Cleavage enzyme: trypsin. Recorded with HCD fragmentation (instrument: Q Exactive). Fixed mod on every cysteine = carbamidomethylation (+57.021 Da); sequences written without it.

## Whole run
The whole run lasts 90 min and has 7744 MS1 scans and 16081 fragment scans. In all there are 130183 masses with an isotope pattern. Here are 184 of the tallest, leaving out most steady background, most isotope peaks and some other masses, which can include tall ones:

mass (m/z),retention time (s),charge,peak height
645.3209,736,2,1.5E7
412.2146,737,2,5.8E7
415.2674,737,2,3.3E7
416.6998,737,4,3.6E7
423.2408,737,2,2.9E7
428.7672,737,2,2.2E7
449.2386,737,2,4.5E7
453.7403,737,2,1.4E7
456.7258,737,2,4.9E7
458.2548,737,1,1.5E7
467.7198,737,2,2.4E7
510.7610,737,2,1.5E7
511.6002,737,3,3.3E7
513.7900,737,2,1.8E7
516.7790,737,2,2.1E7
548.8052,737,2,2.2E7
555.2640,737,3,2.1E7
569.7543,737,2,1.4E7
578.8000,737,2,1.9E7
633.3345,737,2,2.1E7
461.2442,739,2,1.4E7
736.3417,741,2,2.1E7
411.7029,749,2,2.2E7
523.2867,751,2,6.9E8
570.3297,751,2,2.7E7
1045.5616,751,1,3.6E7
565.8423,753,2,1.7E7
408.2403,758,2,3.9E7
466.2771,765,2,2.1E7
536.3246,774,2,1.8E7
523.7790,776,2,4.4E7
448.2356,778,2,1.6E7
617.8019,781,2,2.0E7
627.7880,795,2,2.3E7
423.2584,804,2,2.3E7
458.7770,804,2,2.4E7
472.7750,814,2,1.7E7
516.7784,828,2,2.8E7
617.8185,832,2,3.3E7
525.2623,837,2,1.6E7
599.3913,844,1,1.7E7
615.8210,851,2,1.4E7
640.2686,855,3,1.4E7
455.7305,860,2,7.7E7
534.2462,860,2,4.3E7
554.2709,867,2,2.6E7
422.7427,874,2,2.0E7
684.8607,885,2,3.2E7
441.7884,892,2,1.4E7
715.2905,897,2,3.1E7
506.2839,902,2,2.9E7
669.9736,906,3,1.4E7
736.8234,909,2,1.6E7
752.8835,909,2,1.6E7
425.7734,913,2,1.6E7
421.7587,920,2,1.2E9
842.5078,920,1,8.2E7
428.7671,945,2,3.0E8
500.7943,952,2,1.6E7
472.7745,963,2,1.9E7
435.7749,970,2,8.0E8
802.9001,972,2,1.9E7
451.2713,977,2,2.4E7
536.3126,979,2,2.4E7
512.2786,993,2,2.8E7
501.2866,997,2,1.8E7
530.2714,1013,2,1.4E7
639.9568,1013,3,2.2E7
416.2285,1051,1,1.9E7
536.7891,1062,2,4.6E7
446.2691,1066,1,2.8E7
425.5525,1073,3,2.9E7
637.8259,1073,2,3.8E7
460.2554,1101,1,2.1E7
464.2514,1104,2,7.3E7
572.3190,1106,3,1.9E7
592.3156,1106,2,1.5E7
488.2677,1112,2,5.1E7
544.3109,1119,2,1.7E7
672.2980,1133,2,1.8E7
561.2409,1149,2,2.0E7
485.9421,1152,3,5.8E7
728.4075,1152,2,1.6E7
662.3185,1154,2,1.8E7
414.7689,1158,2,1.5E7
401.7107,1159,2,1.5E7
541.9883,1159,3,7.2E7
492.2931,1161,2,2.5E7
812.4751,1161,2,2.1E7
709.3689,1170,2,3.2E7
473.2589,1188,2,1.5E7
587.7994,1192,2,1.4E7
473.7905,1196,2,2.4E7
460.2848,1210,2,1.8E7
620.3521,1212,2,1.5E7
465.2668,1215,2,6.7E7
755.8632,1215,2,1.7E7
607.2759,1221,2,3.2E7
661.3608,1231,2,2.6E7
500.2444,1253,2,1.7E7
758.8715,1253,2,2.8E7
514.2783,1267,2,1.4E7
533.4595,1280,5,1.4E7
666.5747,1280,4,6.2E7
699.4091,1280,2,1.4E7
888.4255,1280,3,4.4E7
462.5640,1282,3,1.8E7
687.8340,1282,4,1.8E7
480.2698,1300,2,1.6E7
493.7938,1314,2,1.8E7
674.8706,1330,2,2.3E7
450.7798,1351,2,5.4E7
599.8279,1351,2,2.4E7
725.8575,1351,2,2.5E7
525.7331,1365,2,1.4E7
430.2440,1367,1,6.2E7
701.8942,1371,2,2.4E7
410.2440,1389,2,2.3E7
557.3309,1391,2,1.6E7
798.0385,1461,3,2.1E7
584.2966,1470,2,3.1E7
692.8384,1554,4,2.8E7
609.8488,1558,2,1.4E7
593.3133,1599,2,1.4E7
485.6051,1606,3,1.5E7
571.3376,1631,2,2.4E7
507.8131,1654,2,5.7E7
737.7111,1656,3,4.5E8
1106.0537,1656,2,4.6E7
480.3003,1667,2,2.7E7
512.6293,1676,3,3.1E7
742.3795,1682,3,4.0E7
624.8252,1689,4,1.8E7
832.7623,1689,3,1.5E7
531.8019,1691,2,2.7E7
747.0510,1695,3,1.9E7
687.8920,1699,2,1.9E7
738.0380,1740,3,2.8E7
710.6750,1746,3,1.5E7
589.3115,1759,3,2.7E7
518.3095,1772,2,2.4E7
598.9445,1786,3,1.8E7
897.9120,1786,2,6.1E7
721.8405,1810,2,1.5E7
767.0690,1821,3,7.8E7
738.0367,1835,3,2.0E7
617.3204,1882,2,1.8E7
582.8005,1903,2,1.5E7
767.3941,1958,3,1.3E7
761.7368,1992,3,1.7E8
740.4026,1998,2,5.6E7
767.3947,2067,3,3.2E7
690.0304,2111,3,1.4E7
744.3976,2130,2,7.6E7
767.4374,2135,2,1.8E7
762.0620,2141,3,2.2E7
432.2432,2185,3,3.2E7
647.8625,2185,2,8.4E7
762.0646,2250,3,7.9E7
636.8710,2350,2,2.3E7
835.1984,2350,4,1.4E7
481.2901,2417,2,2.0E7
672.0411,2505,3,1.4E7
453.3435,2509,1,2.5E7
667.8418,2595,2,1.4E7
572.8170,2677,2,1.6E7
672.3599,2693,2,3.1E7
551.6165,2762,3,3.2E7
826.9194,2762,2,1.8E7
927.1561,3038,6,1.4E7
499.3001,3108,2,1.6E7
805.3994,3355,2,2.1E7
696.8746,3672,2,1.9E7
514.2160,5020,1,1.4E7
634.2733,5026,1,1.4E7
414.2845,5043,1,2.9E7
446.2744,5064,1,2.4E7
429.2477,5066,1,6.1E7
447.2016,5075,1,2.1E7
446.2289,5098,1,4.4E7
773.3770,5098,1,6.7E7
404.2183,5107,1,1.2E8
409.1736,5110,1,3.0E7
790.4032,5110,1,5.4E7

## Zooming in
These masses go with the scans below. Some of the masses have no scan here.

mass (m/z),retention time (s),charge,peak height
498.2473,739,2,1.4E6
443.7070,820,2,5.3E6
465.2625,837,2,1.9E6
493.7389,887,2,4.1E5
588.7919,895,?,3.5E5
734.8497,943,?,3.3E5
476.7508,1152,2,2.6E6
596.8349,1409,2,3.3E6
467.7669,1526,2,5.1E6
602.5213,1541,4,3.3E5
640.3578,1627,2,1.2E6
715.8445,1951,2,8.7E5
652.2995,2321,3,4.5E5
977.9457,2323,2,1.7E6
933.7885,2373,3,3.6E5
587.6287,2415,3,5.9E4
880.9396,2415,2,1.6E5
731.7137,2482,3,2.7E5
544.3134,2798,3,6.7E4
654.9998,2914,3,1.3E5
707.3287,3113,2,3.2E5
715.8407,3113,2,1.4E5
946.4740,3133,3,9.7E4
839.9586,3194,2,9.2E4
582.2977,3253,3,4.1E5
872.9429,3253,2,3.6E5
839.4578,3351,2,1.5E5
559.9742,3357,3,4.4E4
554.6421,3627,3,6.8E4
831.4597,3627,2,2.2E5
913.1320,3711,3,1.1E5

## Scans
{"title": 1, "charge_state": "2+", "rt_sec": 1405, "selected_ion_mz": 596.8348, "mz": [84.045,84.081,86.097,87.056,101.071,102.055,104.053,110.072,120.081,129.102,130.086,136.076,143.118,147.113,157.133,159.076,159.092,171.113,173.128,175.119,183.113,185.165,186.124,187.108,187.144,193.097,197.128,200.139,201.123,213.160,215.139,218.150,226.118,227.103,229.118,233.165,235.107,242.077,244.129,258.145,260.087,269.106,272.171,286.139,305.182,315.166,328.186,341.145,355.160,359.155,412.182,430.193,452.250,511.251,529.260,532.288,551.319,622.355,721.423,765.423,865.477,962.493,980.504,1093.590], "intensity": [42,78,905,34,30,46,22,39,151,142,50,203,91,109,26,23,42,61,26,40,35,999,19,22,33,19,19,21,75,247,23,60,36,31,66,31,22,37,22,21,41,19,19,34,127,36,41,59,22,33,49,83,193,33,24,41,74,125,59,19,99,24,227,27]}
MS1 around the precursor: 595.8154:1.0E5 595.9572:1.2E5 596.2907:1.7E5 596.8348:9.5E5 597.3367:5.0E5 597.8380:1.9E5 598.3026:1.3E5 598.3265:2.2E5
Top candidate: VLDGSVAVFSAK
Certainty: 99%
Fragment ions:
mz,ion
84.08,immonium K-17
86.10,immonium L/I
120.08,immonium F
129.10,y1-18
130.09,y1-17
143.12,int. VA-28
147.11,y1
159.08,int. SA
171.11,int. VA
185.17,a2
187.11,int. SV
200.14,y2-18
201.12,y2-17
213.16,b2
218.15,y2
226.12,int. GSV-18
229.12,int. LD
235.11,int. FS
242.08,int. DGS-18
244.13,int. GSV
258.15,int. SVA
260.09,int. DGS
286.14,int. LDG
305.18,y3
315.17,int. GSVA
328.19,b3
359.16,int. DGSV
452.25,y4
551.32,y5
622.36,y6
721.42,y7
865.48,y9
962.49,y10-18
980.50,y10
1093.59,y11

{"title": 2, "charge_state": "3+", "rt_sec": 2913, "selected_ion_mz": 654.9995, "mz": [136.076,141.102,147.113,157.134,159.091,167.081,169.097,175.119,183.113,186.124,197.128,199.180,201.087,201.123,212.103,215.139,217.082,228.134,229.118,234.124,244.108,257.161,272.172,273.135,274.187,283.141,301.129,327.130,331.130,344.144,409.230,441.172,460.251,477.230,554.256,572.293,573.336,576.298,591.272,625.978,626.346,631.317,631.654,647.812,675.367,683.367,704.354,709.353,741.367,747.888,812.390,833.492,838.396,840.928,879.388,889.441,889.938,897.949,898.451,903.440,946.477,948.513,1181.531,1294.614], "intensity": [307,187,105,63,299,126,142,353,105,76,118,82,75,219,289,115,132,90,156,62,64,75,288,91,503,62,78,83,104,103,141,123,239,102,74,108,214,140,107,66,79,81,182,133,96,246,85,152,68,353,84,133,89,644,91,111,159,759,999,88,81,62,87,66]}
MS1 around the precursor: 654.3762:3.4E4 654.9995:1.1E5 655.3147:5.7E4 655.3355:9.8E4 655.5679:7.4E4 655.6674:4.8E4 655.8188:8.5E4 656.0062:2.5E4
Top candidate: APNWENFRDFLLGEVR
Certainty: 99%
Fragment ions:
mz,ion
141.10,a2
159.09,immonium W
169.10,b2
175.12,y1
201.12,int. EV-28
212.10,int. PN
229.12,int. EV
257.16,y2-17
273.14,int. NW-28
274.19,y2
283.14,b3
301.13,int. NW
460.25,y4
573.34,y5
626.35,y10(2+)
631.32,y15(3+)
683.37,y11(2+)
747.89,y12(2+)
833.49,y7
840.93,y13(2+)
889.44,y14-17(2+)
889.94,y14-17(2+)+i
897.95,y14(2+)
898.45,y14(2+)+i
946.48,y15(2+)
948.51,y8

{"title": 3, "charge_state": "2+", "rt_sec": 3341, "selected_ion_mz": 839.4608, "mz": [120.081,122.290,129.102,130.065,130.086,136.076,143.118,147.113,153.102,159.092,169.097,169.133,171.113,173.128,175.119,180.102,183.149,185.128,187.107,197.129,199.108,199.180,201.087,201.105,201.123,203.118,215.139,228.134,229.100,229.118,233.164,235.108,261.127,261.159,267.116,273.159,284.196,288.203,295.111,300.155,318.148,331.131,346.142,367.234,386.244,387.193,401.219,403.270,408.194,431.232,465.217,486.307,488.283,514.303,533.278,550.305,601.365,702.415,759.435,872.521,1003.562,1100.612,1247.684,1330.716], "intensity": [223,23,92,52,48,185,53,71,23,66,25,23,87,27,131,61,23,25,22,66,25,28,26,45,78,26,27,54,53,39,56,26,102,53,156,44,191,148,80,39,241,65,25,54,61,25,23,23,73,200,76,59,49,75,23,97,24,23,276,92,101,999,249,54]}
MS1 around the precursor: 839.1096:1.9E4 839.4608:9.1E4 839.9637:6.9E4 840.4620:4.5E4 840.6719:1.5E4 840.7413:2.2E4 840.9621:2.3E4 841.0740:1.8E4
Top candidate: LGIM(+15.99)FPMIGTLAELR
Certainty: 99%
Fragment ions:
mz,ion
120.08,immonium F
143.12,a2
153.10,b2-18
171.11,b2
175.12,y1
185.13,int. LA
197.13,int. TL-18
201.09,int. AE
201.11,int. PM-28
215.14,int. TL
229.10,int. PM
261.13,int. IM(+15.99)
267.12,int. M(+15.99)F-28
284.20,b3
288.20,y2
295.11,int. M(+15.99)F
318.15,int. GIM(+15.99)
367.23,b4-64
408.19,int. IM(+15.99)F
431.23,b4
465.22,int. GIM(+15.99)F
488.28,y4
514.30,b5-64
601.37,y5
702.42,y6
759.44,y7
872.52,y8
1003.56,y9
1100.61,y10
1247.68,y11
1330.72,y12-64

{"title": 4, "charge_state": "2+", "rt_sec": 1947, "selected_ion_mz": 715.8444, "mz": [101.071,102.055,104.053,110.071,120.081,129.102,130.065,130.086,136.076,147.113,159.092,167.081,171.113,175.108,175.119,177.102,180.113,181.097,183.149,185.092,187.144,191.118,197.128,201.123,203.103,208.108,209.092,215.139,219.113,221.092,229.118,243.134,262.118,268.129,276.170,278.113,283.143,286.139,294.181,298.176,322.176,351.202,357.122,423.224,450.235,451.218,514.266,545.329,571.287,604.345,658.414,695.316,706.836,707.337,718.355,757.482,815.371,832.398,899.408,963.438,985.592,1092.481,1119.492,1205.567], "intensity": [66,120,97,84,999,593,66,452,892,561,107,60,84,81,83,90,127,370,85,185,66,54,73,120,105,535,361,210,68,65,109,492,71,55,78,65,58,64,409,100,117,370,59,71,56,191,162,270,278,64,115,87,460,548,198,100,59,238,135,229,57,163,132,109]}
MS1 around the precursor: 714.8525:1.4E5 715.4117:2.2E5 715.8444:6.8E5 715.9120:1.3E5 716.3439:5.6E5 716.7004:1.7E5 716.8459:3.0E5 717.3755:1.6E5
Top candidate: QPIEMNFGYGFK
Certainty: 99%
Fragment ions:
mz,ion
101.07,a1
102.06,immonium E
104.05,immonium M
120.08,immonium F
129.10,y1-18
130.09,y1-17
136.08,immonium Y
147.11,y1
208.11,b2-18
209.09,b2-17
215.14,int. IE-28
221.09,int. GY
243.13,int. IE
262.12,int. NF
276.17,y2-18
278.11,int. GYG
294.18,y2
322.18,b3-17
351.20,y3
450.24,b4-18
451.22,b4-17
514.27,y4
571.29,y5
695.32,b6-18
706.84,precursor-18(2+)
707.34,precursor-18(2+)+i
718.36,y6
815.37,y7-17
832.40,y7
899.41,b8-18
963.44,y8
1092.48,y9
1119.49,b10-18
1205.57,y10

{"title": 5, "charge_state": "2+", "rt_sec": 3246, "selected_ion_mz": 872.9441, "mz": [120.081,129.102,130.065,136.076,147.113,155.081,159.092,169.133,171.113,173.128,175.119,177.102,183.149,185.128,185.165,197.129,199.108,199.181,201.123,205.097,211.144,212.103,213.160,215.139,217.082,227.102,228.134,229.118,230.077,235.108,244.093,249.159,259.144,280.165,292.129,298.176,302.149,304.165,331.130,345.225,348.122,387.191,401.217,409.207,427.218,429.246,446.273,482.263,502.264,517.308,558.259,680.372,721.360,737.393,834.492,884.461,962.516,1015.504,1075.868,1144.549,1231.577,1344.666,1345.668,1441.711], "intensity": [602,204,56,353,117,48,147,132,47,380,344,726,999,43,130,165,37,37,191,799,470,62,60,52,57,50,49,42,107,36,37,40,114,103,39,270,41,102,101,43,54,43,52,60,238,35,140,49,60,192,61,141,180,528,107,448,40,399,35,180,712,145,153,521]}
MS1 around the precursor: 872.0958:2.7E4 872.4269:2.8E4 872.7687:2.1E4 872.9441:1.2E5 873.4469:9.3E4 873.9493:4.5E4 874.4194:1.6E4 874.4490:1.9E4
Top candidate: GFVPLSEMFGYATGLR
Certainty: 99%
Fragment ions:
mz,ion
120.08,immonium F
136.08,immonium Y
169.13,int. VP-28
171.11,int. GL
173.13,int. LS-28
175.12,y1
177.10,a2
183.15,int. PL-28
197.13,int. VP
201.12,int. LS
205.10,b2
211.14,int. PL
217.08,int. SE
235.11,int. YA
280.17,int. PLS-18
292.13,int. GYA
298.18,int. PLS
304.17,b3
345.23,y3
348.12,int. SEM
401.22,b4
427.22,int. PLSE
429.25,y4-17
446.27,y4
517.31,y5
558.26,int. PLSEM
680.37,y6
721.36,y13(2+)
737.39,y7
884.46,y8
1015.50,y9
1144.55,y10
1231.58,y11
1344.67,y12
1345.67,y12+i
1441.71,y13

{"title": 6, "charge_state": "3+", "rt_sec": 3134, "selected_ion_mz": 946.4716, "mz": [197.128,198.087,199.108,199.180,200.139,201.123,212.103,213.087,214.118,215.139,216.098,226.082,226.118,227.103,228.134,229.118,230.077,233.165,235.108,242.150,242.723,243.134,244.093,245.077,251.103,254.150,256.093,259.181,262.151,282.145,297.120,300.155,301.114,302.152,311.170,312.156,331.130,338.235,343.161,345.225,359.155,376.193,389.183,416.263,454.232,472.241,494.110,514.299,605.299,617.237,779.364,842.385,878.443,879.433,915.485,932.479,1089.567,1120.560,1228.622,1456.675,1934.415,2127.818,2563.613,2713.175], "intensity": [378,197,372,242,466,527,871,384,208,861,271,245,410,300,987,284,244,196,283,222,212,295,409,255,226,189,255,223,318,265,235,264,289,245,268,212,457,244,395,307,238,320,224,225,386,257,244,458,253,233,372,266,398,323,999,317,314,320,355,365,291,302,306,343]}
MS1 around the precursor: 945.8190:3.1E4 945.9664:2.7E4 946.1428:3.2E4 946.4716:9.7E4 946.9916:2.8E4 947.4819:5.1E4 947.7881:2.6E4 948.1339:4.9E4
Top candidate: none found

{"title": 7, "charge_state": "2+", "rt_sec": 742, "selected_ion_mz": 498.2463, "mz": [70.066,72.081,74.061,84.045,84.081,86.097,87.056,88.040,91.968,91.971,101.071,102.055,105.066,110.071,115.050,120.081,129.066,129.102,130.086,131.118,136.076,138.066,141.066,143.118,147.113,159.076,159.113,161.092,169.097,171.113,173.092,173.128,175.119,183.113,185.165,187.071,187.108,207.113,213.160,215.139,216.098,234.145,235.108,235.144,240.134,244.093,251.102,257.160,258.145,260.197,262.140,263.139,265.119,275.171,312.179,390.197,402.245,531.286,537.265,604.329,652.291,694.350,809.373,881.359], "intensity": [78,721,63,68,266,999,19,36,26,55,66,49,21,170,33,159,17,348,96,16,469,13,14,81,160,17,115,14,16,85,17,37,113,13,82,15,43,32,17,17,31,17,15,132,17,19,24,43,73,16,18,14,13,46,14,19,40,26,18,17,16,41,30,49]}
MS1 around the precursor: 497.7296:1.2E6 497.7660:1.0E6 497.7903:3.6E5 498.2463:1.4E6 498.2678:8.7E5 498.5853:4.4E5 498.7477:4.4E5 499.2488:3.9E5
Top candidate: VSDYELNR
Certainty: 95%
Fragment ions:
mz,ion
72.08,immonium V
84.05,immonium E-18
86.10,immonium L/I
87.06,immonium N
88.04,immonium D
102.06,immonium E
136.08,immonium Y
159.11,a2
169.10,b2-18
175.12,y1
187.11,b2
402.25,y3
531.29,y4
694.35,y5
809.37,y6

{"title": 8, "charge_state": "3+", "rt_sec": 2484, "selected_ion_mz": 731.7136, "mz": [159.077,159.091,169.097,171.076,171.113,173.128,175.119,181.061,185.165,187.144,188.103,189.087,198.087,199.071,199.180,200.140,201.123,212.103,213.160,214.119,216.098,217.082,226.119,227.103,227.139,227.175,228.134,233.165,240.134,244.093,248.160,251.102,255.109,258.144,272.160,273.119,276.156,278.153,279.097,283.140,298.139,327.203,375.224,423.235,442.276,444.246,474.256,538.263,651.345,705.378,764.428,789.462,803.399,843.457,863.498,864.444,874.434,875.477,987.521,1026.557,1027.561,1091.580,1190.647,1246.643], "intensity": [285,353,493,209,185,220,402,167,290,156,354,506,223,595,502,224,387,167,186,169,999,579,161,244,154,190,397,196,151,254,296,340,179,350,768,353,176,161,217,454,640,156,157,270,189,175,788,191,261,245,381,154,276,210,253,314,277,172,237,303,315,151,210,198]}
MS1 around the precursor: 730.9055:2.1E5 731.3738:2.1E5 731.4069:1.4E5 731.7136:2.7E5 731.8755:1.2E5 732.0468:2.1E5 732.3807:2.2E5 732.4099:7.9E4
Top candidate: DTVQDIQGVIHLAPEMAVEK
Certainty: 90%
Fragment ions:
mz,ion
189.09,a2
199.07,b2-18
217.08,b2
258.14,y2-18
276.16,y2
298.14,b3-18
375.22,y3
651.35,b12-18(2+)
803.40,y7
874.43,y8
987.52,y9

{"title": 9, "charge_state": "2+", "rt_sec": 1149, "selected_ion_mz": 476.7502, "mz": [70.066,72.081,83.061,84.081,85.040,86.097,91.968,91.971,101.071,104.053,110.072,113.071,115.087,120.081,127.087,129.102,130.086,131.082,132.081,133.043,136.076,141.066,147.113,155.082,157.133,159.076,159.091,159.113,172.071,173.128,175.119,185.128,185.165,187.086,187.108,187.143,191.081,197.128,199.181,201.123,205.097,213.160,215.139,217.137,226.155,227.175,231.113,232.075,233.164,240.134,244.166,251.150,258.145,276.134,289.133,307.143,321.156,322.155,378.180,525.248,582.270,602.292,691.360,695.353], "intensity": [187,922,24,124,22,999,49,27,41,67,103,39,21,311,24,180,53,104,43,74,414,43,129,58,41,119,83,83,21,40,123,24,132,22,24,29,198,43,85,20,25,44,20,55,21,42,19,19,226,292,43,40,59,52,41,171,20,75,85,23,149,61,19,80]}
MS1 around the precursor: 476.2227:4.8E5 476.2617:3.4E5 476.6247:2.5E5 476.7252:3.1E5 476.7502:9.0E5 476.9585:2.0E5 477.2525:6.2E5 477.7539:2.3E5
Top candidate: ASVLGFACK
Certainty: 99%
Fragment ions:
mz,ion
72.08,immonium V
84.08,immonium K-17
86.10,immonium L/I
120.08,immonium F
129.10,y1-18
130.09,y1-17
131.08,a2
133.04,immonium C(cam)
141.07,b2-18
147.11,y1
159.08,b2
159.11,int. SV-28
185.17,int. VL-28
187.11,int. SV
205.10,int. GF
213.16,int. VL
232.08,int. AC
240.13,b3-18
258.15,b3
276.13,int. GFA
289.13,y2-18
307.14,y2
378.18,y3
525.25,y4
582.27,y5
695.35,y6

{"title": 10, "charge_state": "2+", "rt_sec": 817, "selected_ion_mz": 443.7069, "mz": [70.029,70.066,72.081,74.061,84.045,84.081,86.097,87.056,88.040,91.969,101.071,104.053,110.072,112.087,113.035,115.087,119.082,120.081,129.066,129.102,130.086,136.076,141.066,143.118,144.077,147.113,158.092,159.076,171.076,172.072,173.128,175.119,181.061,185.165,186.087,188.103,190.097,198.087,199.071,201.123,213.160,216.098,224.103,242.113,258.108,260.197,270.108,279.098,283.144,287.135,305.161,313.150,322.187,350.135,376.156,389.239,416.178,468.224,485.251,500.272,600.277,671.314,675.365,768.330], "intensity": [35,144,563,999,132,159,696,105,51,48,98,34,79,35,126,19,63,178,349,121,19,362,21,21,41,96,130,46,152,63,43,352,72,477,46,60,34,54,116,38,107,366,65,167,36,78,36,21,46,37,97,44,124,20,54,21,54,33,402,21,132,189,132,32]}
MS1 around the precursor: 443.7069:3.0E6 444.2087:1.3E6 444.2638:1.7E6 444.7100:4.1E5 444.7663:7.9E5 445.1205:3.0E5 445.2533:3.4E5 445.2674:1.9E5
Top candidate: TNADYFR
Certainty: 99%
Fragment ions:
mz,ion
74.06,a1
87.06,immonium N
88.04,immonium D
112.09,immonium R-17
120.08,immonium F
136.08,immonium Y
158.09,y1-17
175.12,y1
186.09,int. NA
188.10,a2
198.09,b2-18
199.07,b2-17
216.10,b2
270.11,b3-17
279.10,int. DY
287.14,b3
305.16,y2-17
322.19,y2
350.14,int. ADY
468.22,y3-17
485.25,y3
600.28,y4
671.31,y5
768.33,y6-17

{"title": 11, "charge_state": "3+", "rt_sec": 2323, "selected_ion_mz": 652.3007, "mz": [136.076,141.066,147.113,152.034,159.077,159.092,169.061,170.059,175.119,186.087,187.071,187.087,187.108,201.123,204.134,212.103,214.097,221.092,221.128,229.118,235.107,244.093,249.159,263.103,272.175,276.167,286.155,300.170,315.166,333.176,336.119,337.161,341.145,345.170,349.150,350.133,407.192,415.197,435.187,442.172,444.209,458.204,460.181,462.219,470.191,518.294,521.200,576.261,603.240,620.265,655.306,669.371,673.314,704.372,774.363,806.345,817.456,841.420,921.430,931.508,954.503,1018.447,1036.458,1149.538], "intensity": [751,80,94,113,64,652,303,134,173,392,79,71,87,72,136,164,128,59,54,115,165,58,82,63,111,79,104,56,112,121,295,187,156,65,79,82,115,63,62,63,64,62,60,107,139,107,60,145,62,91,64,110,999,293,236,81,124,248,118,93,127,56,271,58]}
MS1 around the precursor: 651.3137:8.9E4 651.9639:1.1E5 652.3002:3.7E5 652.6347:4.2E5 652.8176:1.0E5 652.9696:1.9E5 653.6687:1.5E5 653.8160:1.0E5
Top candidate: GQYGDVWIDFTPNEEGK
Certainty: 99%
Fragment ions:
mz,ion
136.08,immonium Y
147.11,y1
159.08,int. EG-28
159.09,immonium W
169.06,b2-17
186.09,b2
187.07,int. EG
187.11,y2-17
201.12,int. ID-28
204.13,y2
212.10,int. PN
221.09,int. YG
229.12,int. ID
235.11,int. DF-28
244.09,int. NE
263.10,int. DF
272.18,int. WI-28
286.16,int. VW
300.17,int. WI
315.17,y3-18
333.18,y3
336.12,int. YGD
337.16,y6(2+)
341.15,int. PNE
349.15,b3
415.20,int. WID
435.19,int. YGDV
444.21,y4-18
458.20,int. GDVW
462.22,y4
470.19,int. PNEE
521.20,b5
576.26,y5
603.24,b6-17
620.27,b6
655.31,y6-18
673.31,y6
774.36,y7
806.35,b7
921.43,y8
1018.45,y9-18
1036.46,y9
1149.54,y10

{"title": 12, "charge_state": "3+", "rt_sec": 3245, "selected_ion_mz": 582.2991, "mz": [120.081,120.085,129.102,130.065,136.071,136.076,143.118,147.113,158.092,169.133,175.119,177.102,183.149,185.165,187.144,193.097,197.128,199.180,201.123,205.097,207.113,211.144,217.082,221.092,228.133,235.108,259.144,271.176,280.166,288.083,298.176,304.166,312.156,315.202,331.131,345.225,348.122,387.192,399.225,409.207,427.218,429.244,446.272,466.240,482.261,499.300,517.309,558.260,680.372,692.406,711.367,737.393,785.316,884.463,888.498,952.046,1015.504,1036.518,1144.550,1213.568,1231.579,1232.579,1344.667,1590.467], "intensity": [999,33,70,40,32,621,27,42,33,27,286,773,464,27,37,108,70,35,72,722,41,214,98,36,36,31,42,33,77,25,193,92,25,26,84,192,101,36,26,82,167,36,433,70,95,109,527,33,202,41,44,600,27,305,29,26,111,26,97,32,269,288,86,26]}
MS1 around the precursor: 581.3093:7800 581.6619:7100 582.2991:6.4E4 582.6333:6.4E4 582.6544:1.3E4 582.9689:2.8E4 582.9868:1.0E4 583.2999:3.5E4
The same neutral mass as scan 5, in a different charge state and at about the same time. Shared peaks include that scan's y5, y6, y7, y8, y9, y10, y11 and y12.
Top candidate: GFVPLSEMFGYATGLR
Certainty: 99%
Fragment ions:
mz,ion
120.08,immonium F
136.08,immonium Y
158.09,y1-17
169.13,int. VP-28
175.12,y1
177.10,a2
183.15,int. PL-28
193.10,int. GY-28
197.13,int. VP
201.12,int. LS
205.10,b2
207.11,int. YA-28
211.14,int. PL
217.08,int. SE
221.09,int. GY
235.11,int. YA
271.18,y2-17
280.17,int. PLS-18
298.18,int. PLS
304.17,b3
345.23,y3
348.12,int. SEM
427.22,int. PLSE
429.24,y4-17
446.27,y4
499.30,y5-18
517.31,y5
558.26,int. PLSEM
680.37,y6
737.39,y7
884.46,y8
1015.50,y9
1144.55,y10
1213.57,y11-18
1231.58,y11
1232.58,y11+i
1344.67,y12

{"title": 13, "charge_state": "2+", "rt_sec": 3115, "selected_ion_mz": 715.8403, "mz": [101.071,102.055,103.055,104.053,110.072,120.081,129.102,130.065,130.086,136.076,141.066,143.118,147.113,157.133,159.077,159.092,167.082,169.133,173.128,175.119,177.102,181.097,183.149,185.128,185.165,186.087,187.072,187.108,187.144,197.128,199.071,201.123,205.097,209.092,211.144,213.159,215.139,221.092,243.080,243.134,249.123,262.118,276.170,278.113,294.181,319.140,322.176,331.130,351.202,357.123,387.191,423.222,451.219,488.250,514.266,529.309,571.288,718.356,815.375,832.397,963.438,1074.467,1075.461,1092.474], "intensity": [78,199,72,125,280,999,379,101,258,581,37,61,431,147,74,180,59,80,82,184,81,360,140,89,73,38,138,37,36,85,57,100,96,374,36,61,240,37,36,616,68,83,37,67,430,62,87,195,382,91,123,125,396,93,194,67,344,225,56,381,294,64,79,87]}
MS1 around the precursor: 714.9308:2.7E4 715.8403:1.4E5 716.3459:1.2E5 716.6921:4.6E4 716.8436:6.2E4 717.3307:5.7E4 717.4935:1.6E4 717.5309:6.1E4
Same precursor as scan 4, but 19 min later. Shared peaks include that scan's y2, y3, y4, y5, y6, y7, y8 and y9.
Top candidate: QPIEMNFGYGFK
Certainty: 90%
Fragment ions:
mz,ion
101.07,a1
102.06,immonium E
104.05,immonium M
120.08,immonium F
129.10,y1-18
130.09,y1-17
136.08,immonium Y
147.11,y1
177.10,int. FG-28
183.15,int. PI-28
205.10,int. FG
209.09,b2-17
211.14,int. PI
215.14,int. IE-28
221.09,int. GY
243.13,int. IE
262.12,int. NF
276.17,y2-18
278.11,int. GYG
294.18,y2
319.14,int. NFG
322.18,b3-17
351.20,y3
451.22,b4-17
514.27,y4
571.29,y5
718.36,y6
815.38,y7-17
832.40,y7
963.44,y8
1074.47,y9-18
1075.46,y9-17
1092.47,y9

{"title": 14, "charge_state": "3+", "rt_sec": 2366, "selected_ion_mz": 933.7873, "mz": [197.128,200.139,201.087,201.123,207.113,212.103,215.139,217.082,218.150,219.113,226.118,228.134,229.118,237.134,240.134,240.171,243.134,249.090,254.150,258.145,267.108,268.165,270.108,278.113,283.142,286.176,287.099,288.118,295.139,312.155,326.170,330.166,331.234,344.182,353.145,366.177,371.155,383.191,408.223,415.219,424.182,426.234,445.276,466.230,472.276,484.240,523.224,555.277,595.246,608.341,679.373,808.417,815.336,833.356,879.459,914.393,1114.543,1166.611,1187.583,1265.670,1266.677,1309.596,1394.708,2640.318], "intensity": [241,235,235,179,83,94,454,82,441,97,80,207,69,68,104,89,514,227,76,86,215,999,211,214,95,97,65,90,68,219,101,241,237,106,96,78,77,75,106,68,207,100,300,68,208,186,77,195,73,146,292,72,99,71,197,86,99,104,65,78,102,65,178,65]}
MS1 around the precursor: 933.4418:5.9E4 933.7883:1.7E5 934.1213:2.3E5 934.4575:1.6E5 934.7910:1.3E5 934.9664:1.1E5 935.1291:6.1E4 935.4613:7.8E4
Top candidate: unassigned

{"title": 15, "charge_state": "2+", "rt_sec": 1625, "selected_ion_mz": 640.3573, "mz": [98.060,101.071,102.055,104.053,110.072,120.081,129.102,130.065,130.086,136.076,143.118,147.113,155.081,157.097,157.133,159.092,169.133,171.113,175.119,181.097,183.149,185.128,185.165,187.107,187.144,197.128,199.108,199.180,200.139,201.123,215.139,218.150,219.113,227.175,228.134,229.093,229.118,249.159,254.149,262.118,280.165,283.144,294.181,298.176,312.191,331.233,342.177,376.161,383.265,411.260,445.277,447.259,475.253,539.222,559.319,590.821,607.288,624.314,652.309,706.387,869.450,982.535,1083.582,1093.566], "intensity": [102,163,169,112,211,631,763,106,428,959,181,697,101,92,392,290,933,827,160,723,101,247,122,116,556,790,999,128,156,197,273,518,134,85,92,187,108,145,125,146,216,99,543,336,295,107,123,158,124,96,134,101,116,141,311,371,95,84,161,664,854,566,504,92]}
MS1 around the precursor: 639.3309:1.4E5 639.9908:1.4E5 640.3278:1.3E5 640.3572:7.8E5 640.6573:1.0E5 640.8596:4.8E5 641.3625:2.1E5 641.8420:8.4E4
Top candidate: VPTLYFNNIAK
Certainty: 99%
Fragment ions:
mz,ion
120.08,immonium F
129.10,y1-18
130.09,y1-17
136.08,immonium Y
147.11,y1
157.13,int. IA-28
169.13,a2
171.11,int. PT-28
181.10,int. PT-18
185.13,int. IA
187.14,int. TL-28
197.13,b2
199.11,int. PT
200.14,y2-18
201.12,y2-17
215.14,int. TL
218.15,y2
228.13,int. NI
229.09,int. NN
262.12,int. FN
280.17,y5(2+)
294.18,int. PTL-18
298.18,b3
312.19,int. PTL
331.23,y3
342.18,int. NNI
376.16,int. FNN
383.27,a4
411.26,b4
445.28,y4
475.25,int. PTLY
539.22,int. YFNN
559.32,y5
590.82,y10(2+)
706.39,y6
869.45,y7
982.54,y8
1083.58,y9

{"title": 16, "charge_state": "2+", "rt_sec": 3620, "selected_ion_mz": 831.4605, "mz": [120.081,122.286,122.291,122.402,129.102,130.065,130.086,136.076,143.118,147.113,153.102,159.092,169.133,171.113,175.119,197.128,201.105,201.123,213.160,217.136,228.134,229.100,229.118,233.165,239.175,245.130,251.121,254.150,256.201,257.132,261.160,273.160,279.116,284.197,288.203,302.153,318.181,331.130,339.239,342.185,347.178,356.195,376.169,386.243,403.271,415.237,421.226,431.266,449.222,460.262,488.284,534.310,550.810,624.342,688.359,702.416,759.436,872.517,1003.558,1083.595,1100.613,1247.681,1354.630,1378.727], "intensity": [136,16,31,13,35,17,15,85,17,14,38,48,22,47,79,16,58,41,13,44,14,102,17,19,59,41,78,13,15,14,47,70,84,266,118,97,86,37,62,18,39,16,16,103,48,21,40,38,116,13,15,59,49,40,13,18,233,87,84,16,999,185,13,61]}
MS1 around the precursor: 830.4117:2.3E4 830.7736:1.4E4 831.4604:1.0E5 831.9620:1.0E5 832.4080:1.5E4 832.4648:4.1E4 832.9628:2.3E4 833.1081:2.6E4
Against scan 3, the neutral mass is about 16.00 Da lighter. Shared peaks include scan 3's y2, y4, y6, y7, y8, y9, y10 and y11. Shifted by that mass: scan 3's b4 to 415.24.
Top candidate: LGIMFPMIGTLAELR
Certainty: 99%
Fragment ions:
mz,ion
120.08,immonium F
143.12,a2
153.10,b2-18
171.11,b2
175.12,y1
201.11,int. PM-28
217.14,int. IM-28
229.10,int. PM
245.13,int. IM
251.12,int. MF-28
256.20,a3
279.12,int. MF
284.20,b3
288.20,y2
302.15,int. GIM
342.19,int. PMI
376.17,int. MFP
415.24,b4
449.22,int. GIMF
488.28,y4
550.81,y10(2+)
624.34,y11(2+)
702.42,y6
759.44,y7
872.52,y8
1003.56,y9
1083.60,y10-17
1100.61,y10
1247.68,y11
1378.73,y12

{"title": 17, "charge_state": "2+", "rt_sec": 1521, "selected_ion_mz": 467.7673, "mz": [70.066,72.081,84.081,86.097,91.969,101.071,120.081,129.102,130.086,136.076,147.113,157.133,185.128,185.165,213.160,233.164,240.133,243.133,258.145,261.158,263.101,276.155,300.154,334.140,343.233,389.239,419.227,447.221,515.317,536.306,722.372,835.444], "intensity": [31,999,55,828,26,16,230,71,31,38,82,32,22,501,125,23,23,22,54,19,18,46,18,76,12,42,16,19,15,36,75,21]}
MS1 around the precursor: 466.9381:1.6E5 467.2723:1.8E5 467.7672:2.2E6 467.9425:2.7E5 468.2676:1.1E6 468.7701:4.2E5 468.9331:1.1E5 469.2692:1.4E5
Top candidate: VLADFLEK
Certainty: 99%
Fragment ions:
mz,ion
72.08,immonium V
84.08,immonium K-17
86.10,immonium L/I
120.08,immonium F
129.10,y1-18
130.09,y1-17
147.11,y1
157.13,int. LA-28
185.13,int. LA
185.17,a2
213.16,b2
233.16,int. FL-28
243.13,int. LE
258.15,y2-18
261.16,int. FL
263.10,int. DF
276.16,y2
300.15,int. LAD
334.14,int. ADF
389.24,y3
447.22,int. LADF
536.31,y4
722.37,y6

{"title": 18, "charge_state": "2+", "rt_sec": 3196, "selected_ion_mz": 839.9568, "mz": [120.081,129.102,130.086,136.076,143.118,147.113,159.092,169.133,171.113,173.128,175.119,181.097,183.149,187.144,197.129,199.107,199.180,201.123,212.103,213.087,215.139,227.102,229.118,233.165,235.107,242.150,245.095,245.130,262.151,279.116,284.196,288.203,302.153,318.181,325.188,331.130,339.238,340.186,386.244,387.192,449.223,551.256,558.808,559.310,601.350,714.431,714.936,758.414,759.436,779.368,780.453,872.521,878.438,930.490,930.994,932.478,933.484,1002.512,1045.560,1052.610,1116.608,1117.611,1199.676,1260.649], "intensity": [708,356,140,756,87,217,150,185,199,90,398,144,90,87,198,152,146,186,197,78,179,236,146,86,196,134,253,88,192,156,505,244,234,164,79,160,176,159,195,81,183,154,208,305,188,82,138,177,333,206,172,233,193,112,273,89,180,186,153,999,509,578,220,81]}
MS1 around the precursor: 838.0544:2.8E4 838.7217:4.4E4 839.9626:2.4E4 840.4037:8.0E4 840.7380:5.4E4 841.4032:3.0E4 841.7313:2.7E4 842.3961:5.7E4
Top candidate: LGIMFPM(+15.99)IGTLAELR selected as M+1
Certainty: 99%
Fragment ions:
mz,ion
120.08,immonium F
143.12,a2
171.11,b2
175.12,y1
284.20,b3
288.20,y2
302.15,int. GIM
449.22,int. GIMF
558.81,y10(2+)
559.31,y10(2+)+i
759.44,y7
872.52,y8
1052.61,y10-64
1116.61,y10
1117.61,y10+i
1199.68,y11-64

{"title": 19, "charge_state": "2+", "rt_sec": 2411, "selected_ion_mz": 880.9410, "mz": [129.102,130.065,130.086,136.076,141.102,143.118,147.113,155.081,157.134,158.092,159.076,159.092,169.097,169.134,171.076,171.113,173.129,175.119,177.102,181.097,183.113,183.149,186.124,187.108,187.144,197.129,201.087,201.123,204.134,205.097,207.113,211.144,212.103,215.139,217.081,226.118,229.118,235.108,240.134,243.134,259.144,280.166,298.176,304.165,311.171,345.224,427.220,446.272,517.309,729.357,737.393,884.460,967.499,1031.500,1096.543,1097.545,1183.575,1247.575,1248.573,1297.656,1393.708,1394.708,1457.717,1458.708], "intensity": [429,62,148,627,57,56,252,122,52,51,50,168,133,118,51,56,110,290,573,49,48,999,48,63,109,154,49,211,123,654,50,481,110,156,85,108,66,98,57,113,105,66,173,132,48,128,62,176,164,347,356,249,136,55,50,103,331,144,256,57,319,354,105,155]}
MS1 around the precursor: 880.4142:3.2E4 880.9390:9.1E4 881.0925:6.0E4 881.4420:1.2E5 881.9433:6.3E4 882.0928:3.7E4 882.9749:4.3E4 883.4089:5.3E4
Against scan 12, this peptide measures about 15.99 Da heavier. Recurring here: scan 12's b2, b3, y1, y3, y4, y5, y7 and y8. Moved by the same mass: that scan's y9 to 1031.50, y11 to 1247.58.
Top candidate: GFVPLSEM(+15.99)FGYATGLR
Certainty: 99%
Fragment ions:
mz,ion
136.08,immonium Y
158.09,y1-17
175.12,y1
177.10,a2
205.10,b2
280.17,int. PLS-18
298.18,int. PLS
304.17,b3
345.22,y3
427.22,int. PLSE
446.27,y4
517.31,y5
729.36,y13(2+)
737.39,y7
884.46,y8
967.50,y9-64
1031.50,y9
1096.54,y10-64
1183.58,y11-64
1247.58,y11
1393.71,y13-64
1394.71,y13-64+i
1457.72,y13

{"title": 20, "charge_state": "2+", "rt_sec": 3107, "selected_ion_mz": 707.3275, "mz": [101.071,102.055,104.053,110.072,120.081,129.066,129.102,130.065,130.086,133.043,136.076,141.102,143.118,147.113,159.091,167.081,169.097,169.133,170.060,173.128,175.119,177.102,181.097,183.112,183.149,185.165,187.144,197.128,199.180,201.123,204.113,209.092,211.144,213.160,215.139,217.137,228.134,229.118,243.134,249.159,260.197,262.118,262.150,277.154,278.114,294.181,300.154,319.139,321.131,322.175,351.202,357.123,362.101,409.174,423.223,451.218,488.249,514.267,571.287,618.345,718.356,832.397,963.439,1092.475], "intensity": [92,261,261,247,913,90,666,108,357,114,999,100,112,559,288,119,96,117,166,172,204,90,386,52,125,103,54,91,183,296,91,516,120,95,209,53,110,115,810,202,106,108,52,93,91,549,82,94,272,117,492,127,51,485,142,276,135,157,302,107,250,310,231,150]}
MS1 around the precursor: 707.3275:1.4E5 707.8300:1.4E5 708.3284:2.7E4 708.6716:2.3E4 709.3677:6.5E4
Relative to scan 13, the neutral mass is about 17.03 Da lighter. The peaks in common include that scan's y2, y3, y4, y5, y6, y7, y8 and y9.
Top candidate: (-17.03)-QPIEMNFGYGFK
Certainty: 99%
Fragment ions:
mz,ion
101.07,immonium Q
102.06,immonium E
104.05,immonium M
120.08,immonium F
129.10,y1-18
130.09,y1-17
136.08,immonium Y
147.11,y1
181.10,a2
183.15,int. PI-28
209.09,b2
211.14,int. PI
215.14,int. IE-28
243.13,int. IE
262.12,int. NF
277.15,y2-17
278.11,int. GYG
294.18,y2
319.14,int. NFG
322.18,b3
351.20,y3
423.22,a4
451.22,b4
514.27,y4
571.29,y5
718.36,y6
832.40,y7
963.44,y8
1092.48,y9

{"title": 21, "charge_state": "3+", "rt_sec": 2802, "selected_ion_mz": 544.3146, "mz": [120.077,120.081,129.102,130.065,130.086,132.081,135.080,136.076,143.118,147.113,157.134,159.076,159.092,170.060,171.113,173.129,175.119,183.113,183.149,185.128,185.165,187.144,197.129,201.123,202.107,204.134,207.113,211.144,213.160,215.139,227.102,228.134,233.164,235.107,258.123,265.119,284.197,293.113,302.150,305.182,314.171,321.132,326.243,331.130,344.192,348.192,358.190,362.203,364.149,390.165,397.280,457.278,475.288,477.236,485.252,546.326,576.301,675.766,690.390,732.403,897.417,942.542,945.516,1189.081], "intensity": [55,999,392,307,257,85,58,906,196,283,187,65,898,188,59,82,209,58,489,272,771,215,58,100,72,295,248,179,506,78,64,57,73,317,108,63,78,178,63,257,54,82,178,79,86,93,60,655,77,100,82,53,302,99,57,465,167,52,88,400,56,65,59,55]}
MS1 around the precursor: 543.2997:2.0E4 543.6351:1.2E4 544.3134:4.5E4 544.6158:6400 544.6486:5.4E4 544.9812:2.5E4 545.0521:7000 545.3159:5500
Top candidate: LVIAYEPIWAIGTGK
Certainty: 99%
Fragment ions:
mz,ion
129.10,y1-18
130.09,y1-17
136.08,immonium Y
143.12,int. IG-28
147.11,y1
157.13,int. IA-28
159.08,int. GT
159.09,immonium W
171.11,int. IG
183.15,int. PI-28
185.13,int. IA
185.17,a2
204.13,y2
207.11,int. AY-28
211.14,int. PI
213.16,b2
227.10,int. EP
235.11,int. AY
258.12,int. WA
265.12,int. YE-28
284.20,int. VIA
293.11,int. YE
305.18,y3
326.24,b3
344.19,y4-18
348.19,int. IAY
358.19,y7-17(2+)
362.20,y4
364.15,int. AYE
390.17,int. YEP
397.28,b4
457.28,y5-18
475.29,y5
477.24,int. IAYE
546.33,y6
732.40,y7
942.54,y9

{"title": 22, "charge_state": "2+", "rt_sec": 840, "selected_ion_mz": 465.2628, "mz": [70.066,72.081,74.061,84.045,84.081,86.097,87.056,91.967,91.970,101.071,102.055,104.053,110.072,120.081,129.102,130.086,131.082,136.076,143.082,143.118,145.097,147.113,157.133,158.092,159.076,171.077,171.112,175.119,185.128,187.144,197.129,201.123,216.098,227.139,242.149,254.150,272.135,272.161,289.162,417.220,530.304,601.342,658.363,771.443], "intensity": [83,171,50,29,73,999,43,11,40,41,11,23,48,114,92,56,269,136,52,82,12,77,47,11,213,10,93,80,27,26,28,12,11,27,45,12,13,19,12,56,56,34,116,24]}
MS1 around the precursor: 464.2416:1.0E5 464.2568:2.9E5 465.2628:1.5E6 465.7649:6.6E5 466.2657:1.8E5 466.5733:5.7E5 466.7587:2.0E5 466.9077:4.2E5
Top candidate: SALGALQNR
Certainty: 99%
Fragment ions:
mz,ion
84.05,immonium Q-17
86.10,immonium L/I
87.06,immonium N
101.07,immonium Q
131.08,a2
143.12,int. LG-28
157.13,int. AL-28
158.09,y1-17
159.08,b2
171.11,int. LG
175.12,y1
185.13,int. AL
242.15,int. LQ
254.15,b3-18
272.14,y2-17
272.16,b3
289.16,y2
417.22,y3
530.30,y4
601.34,y5
658.36,y6
771.44,y7

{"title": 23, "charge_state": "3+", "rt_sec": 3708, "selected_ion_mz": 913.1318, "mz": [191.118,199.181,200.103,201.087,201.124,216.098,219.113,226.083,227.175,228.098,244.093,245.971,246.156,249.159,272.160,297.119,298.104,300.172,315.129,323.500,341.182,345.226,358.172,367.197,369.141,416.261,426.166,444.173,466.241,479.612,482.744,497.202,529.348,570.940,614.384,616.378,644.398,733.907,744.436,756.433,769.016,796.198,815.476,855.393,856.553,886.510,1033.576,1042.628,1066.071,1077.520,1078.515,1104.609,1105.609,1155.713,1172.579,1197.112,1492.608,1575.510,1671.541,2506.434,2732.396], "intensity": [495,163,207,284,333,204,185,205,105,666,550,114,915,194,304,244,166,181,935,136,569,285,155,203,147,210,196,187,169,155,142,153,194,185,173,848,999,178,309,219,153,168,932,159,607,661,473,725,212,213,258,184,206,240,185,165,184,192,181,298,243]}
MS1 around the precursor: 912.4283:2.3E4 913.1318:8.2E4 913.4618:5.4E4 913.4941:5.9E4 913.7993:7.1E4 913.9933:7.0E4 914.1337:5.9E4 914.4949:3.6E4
Top candidate: TGLTIDDMDLIEANEAFAAQSIAVAR selected as M+2
Certainty: 85%
Other possibilities: anything else (confidence 15%)
Fragment ions:
mz,ion
246.16,y2
272.16,b3
297.12,int. EAN-18
315.13,int. EAN
345.23,y3
358.17,int. AAQS
416.26,y4
444.17,int. EANE
529.35,y5
616.38,y6
744.44,y7
815.48,y8
886.51,y9
1033.58,y10
1104.61,y11
1105.61,y11+i

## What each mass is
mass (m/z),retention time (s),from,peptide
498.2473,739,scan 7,VSDYELNR
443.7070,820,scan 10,TNADYFR
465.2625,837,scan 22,SALGALQNR
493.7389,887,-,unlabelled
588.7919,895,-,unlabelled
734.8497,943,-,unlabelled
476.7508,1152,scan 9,ASVLGFACK
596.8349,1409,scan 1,VLDGSVAVFSAK
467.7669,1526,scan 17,VLADFLEK
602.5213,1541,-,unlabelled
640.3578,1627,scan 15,VPTLYFNNIAK
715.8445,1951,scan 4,QPIEMNFGYGFK
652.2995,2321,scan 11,GQYGDVWIDFTPNEEGK
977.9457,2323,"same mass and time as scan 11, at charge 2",GQYGDVWIDFTPNEEGK
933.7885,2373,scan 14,unlabelled
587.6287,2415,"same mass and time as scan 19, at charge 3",GFVPLSEM(+15.99)FGYATGLR
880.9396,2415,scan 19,GFVPLSEM(+15.99)FGYATGLR
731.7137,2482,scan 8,DTVQDIQGVIHLAPEMAVEK
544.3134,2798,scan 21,LVIAYEPIWAIGTGK
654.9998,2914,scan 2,APNWENFRDFLLGEVR
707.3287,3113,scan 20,(-17.03)-QPIEMNFGYGFK
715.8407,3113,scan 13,QPIEMNFGYGFK
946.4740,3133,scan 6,unlabelled
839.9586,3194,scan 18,LGIMFPM(+15.99)IGTLAELR selected as M+1
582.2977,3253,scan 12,GFVPLSEMFGYATGLR
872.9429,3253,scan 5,GFVPLSEMFGYATGLR
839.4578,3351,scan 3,LGIM(+15.99)FPMIGTLAELR
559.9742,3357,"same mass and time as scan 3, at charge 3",LGIM(+15.99)FPMIGTLAELR
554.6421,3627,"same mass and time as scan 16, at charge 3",LGIMFPMIGTLAELR
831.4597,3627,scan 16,LGIMFPMIGTLAELR
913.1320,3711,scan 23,TGLTIDDMDLIEANEAFAAQSIAVAR selected as M+2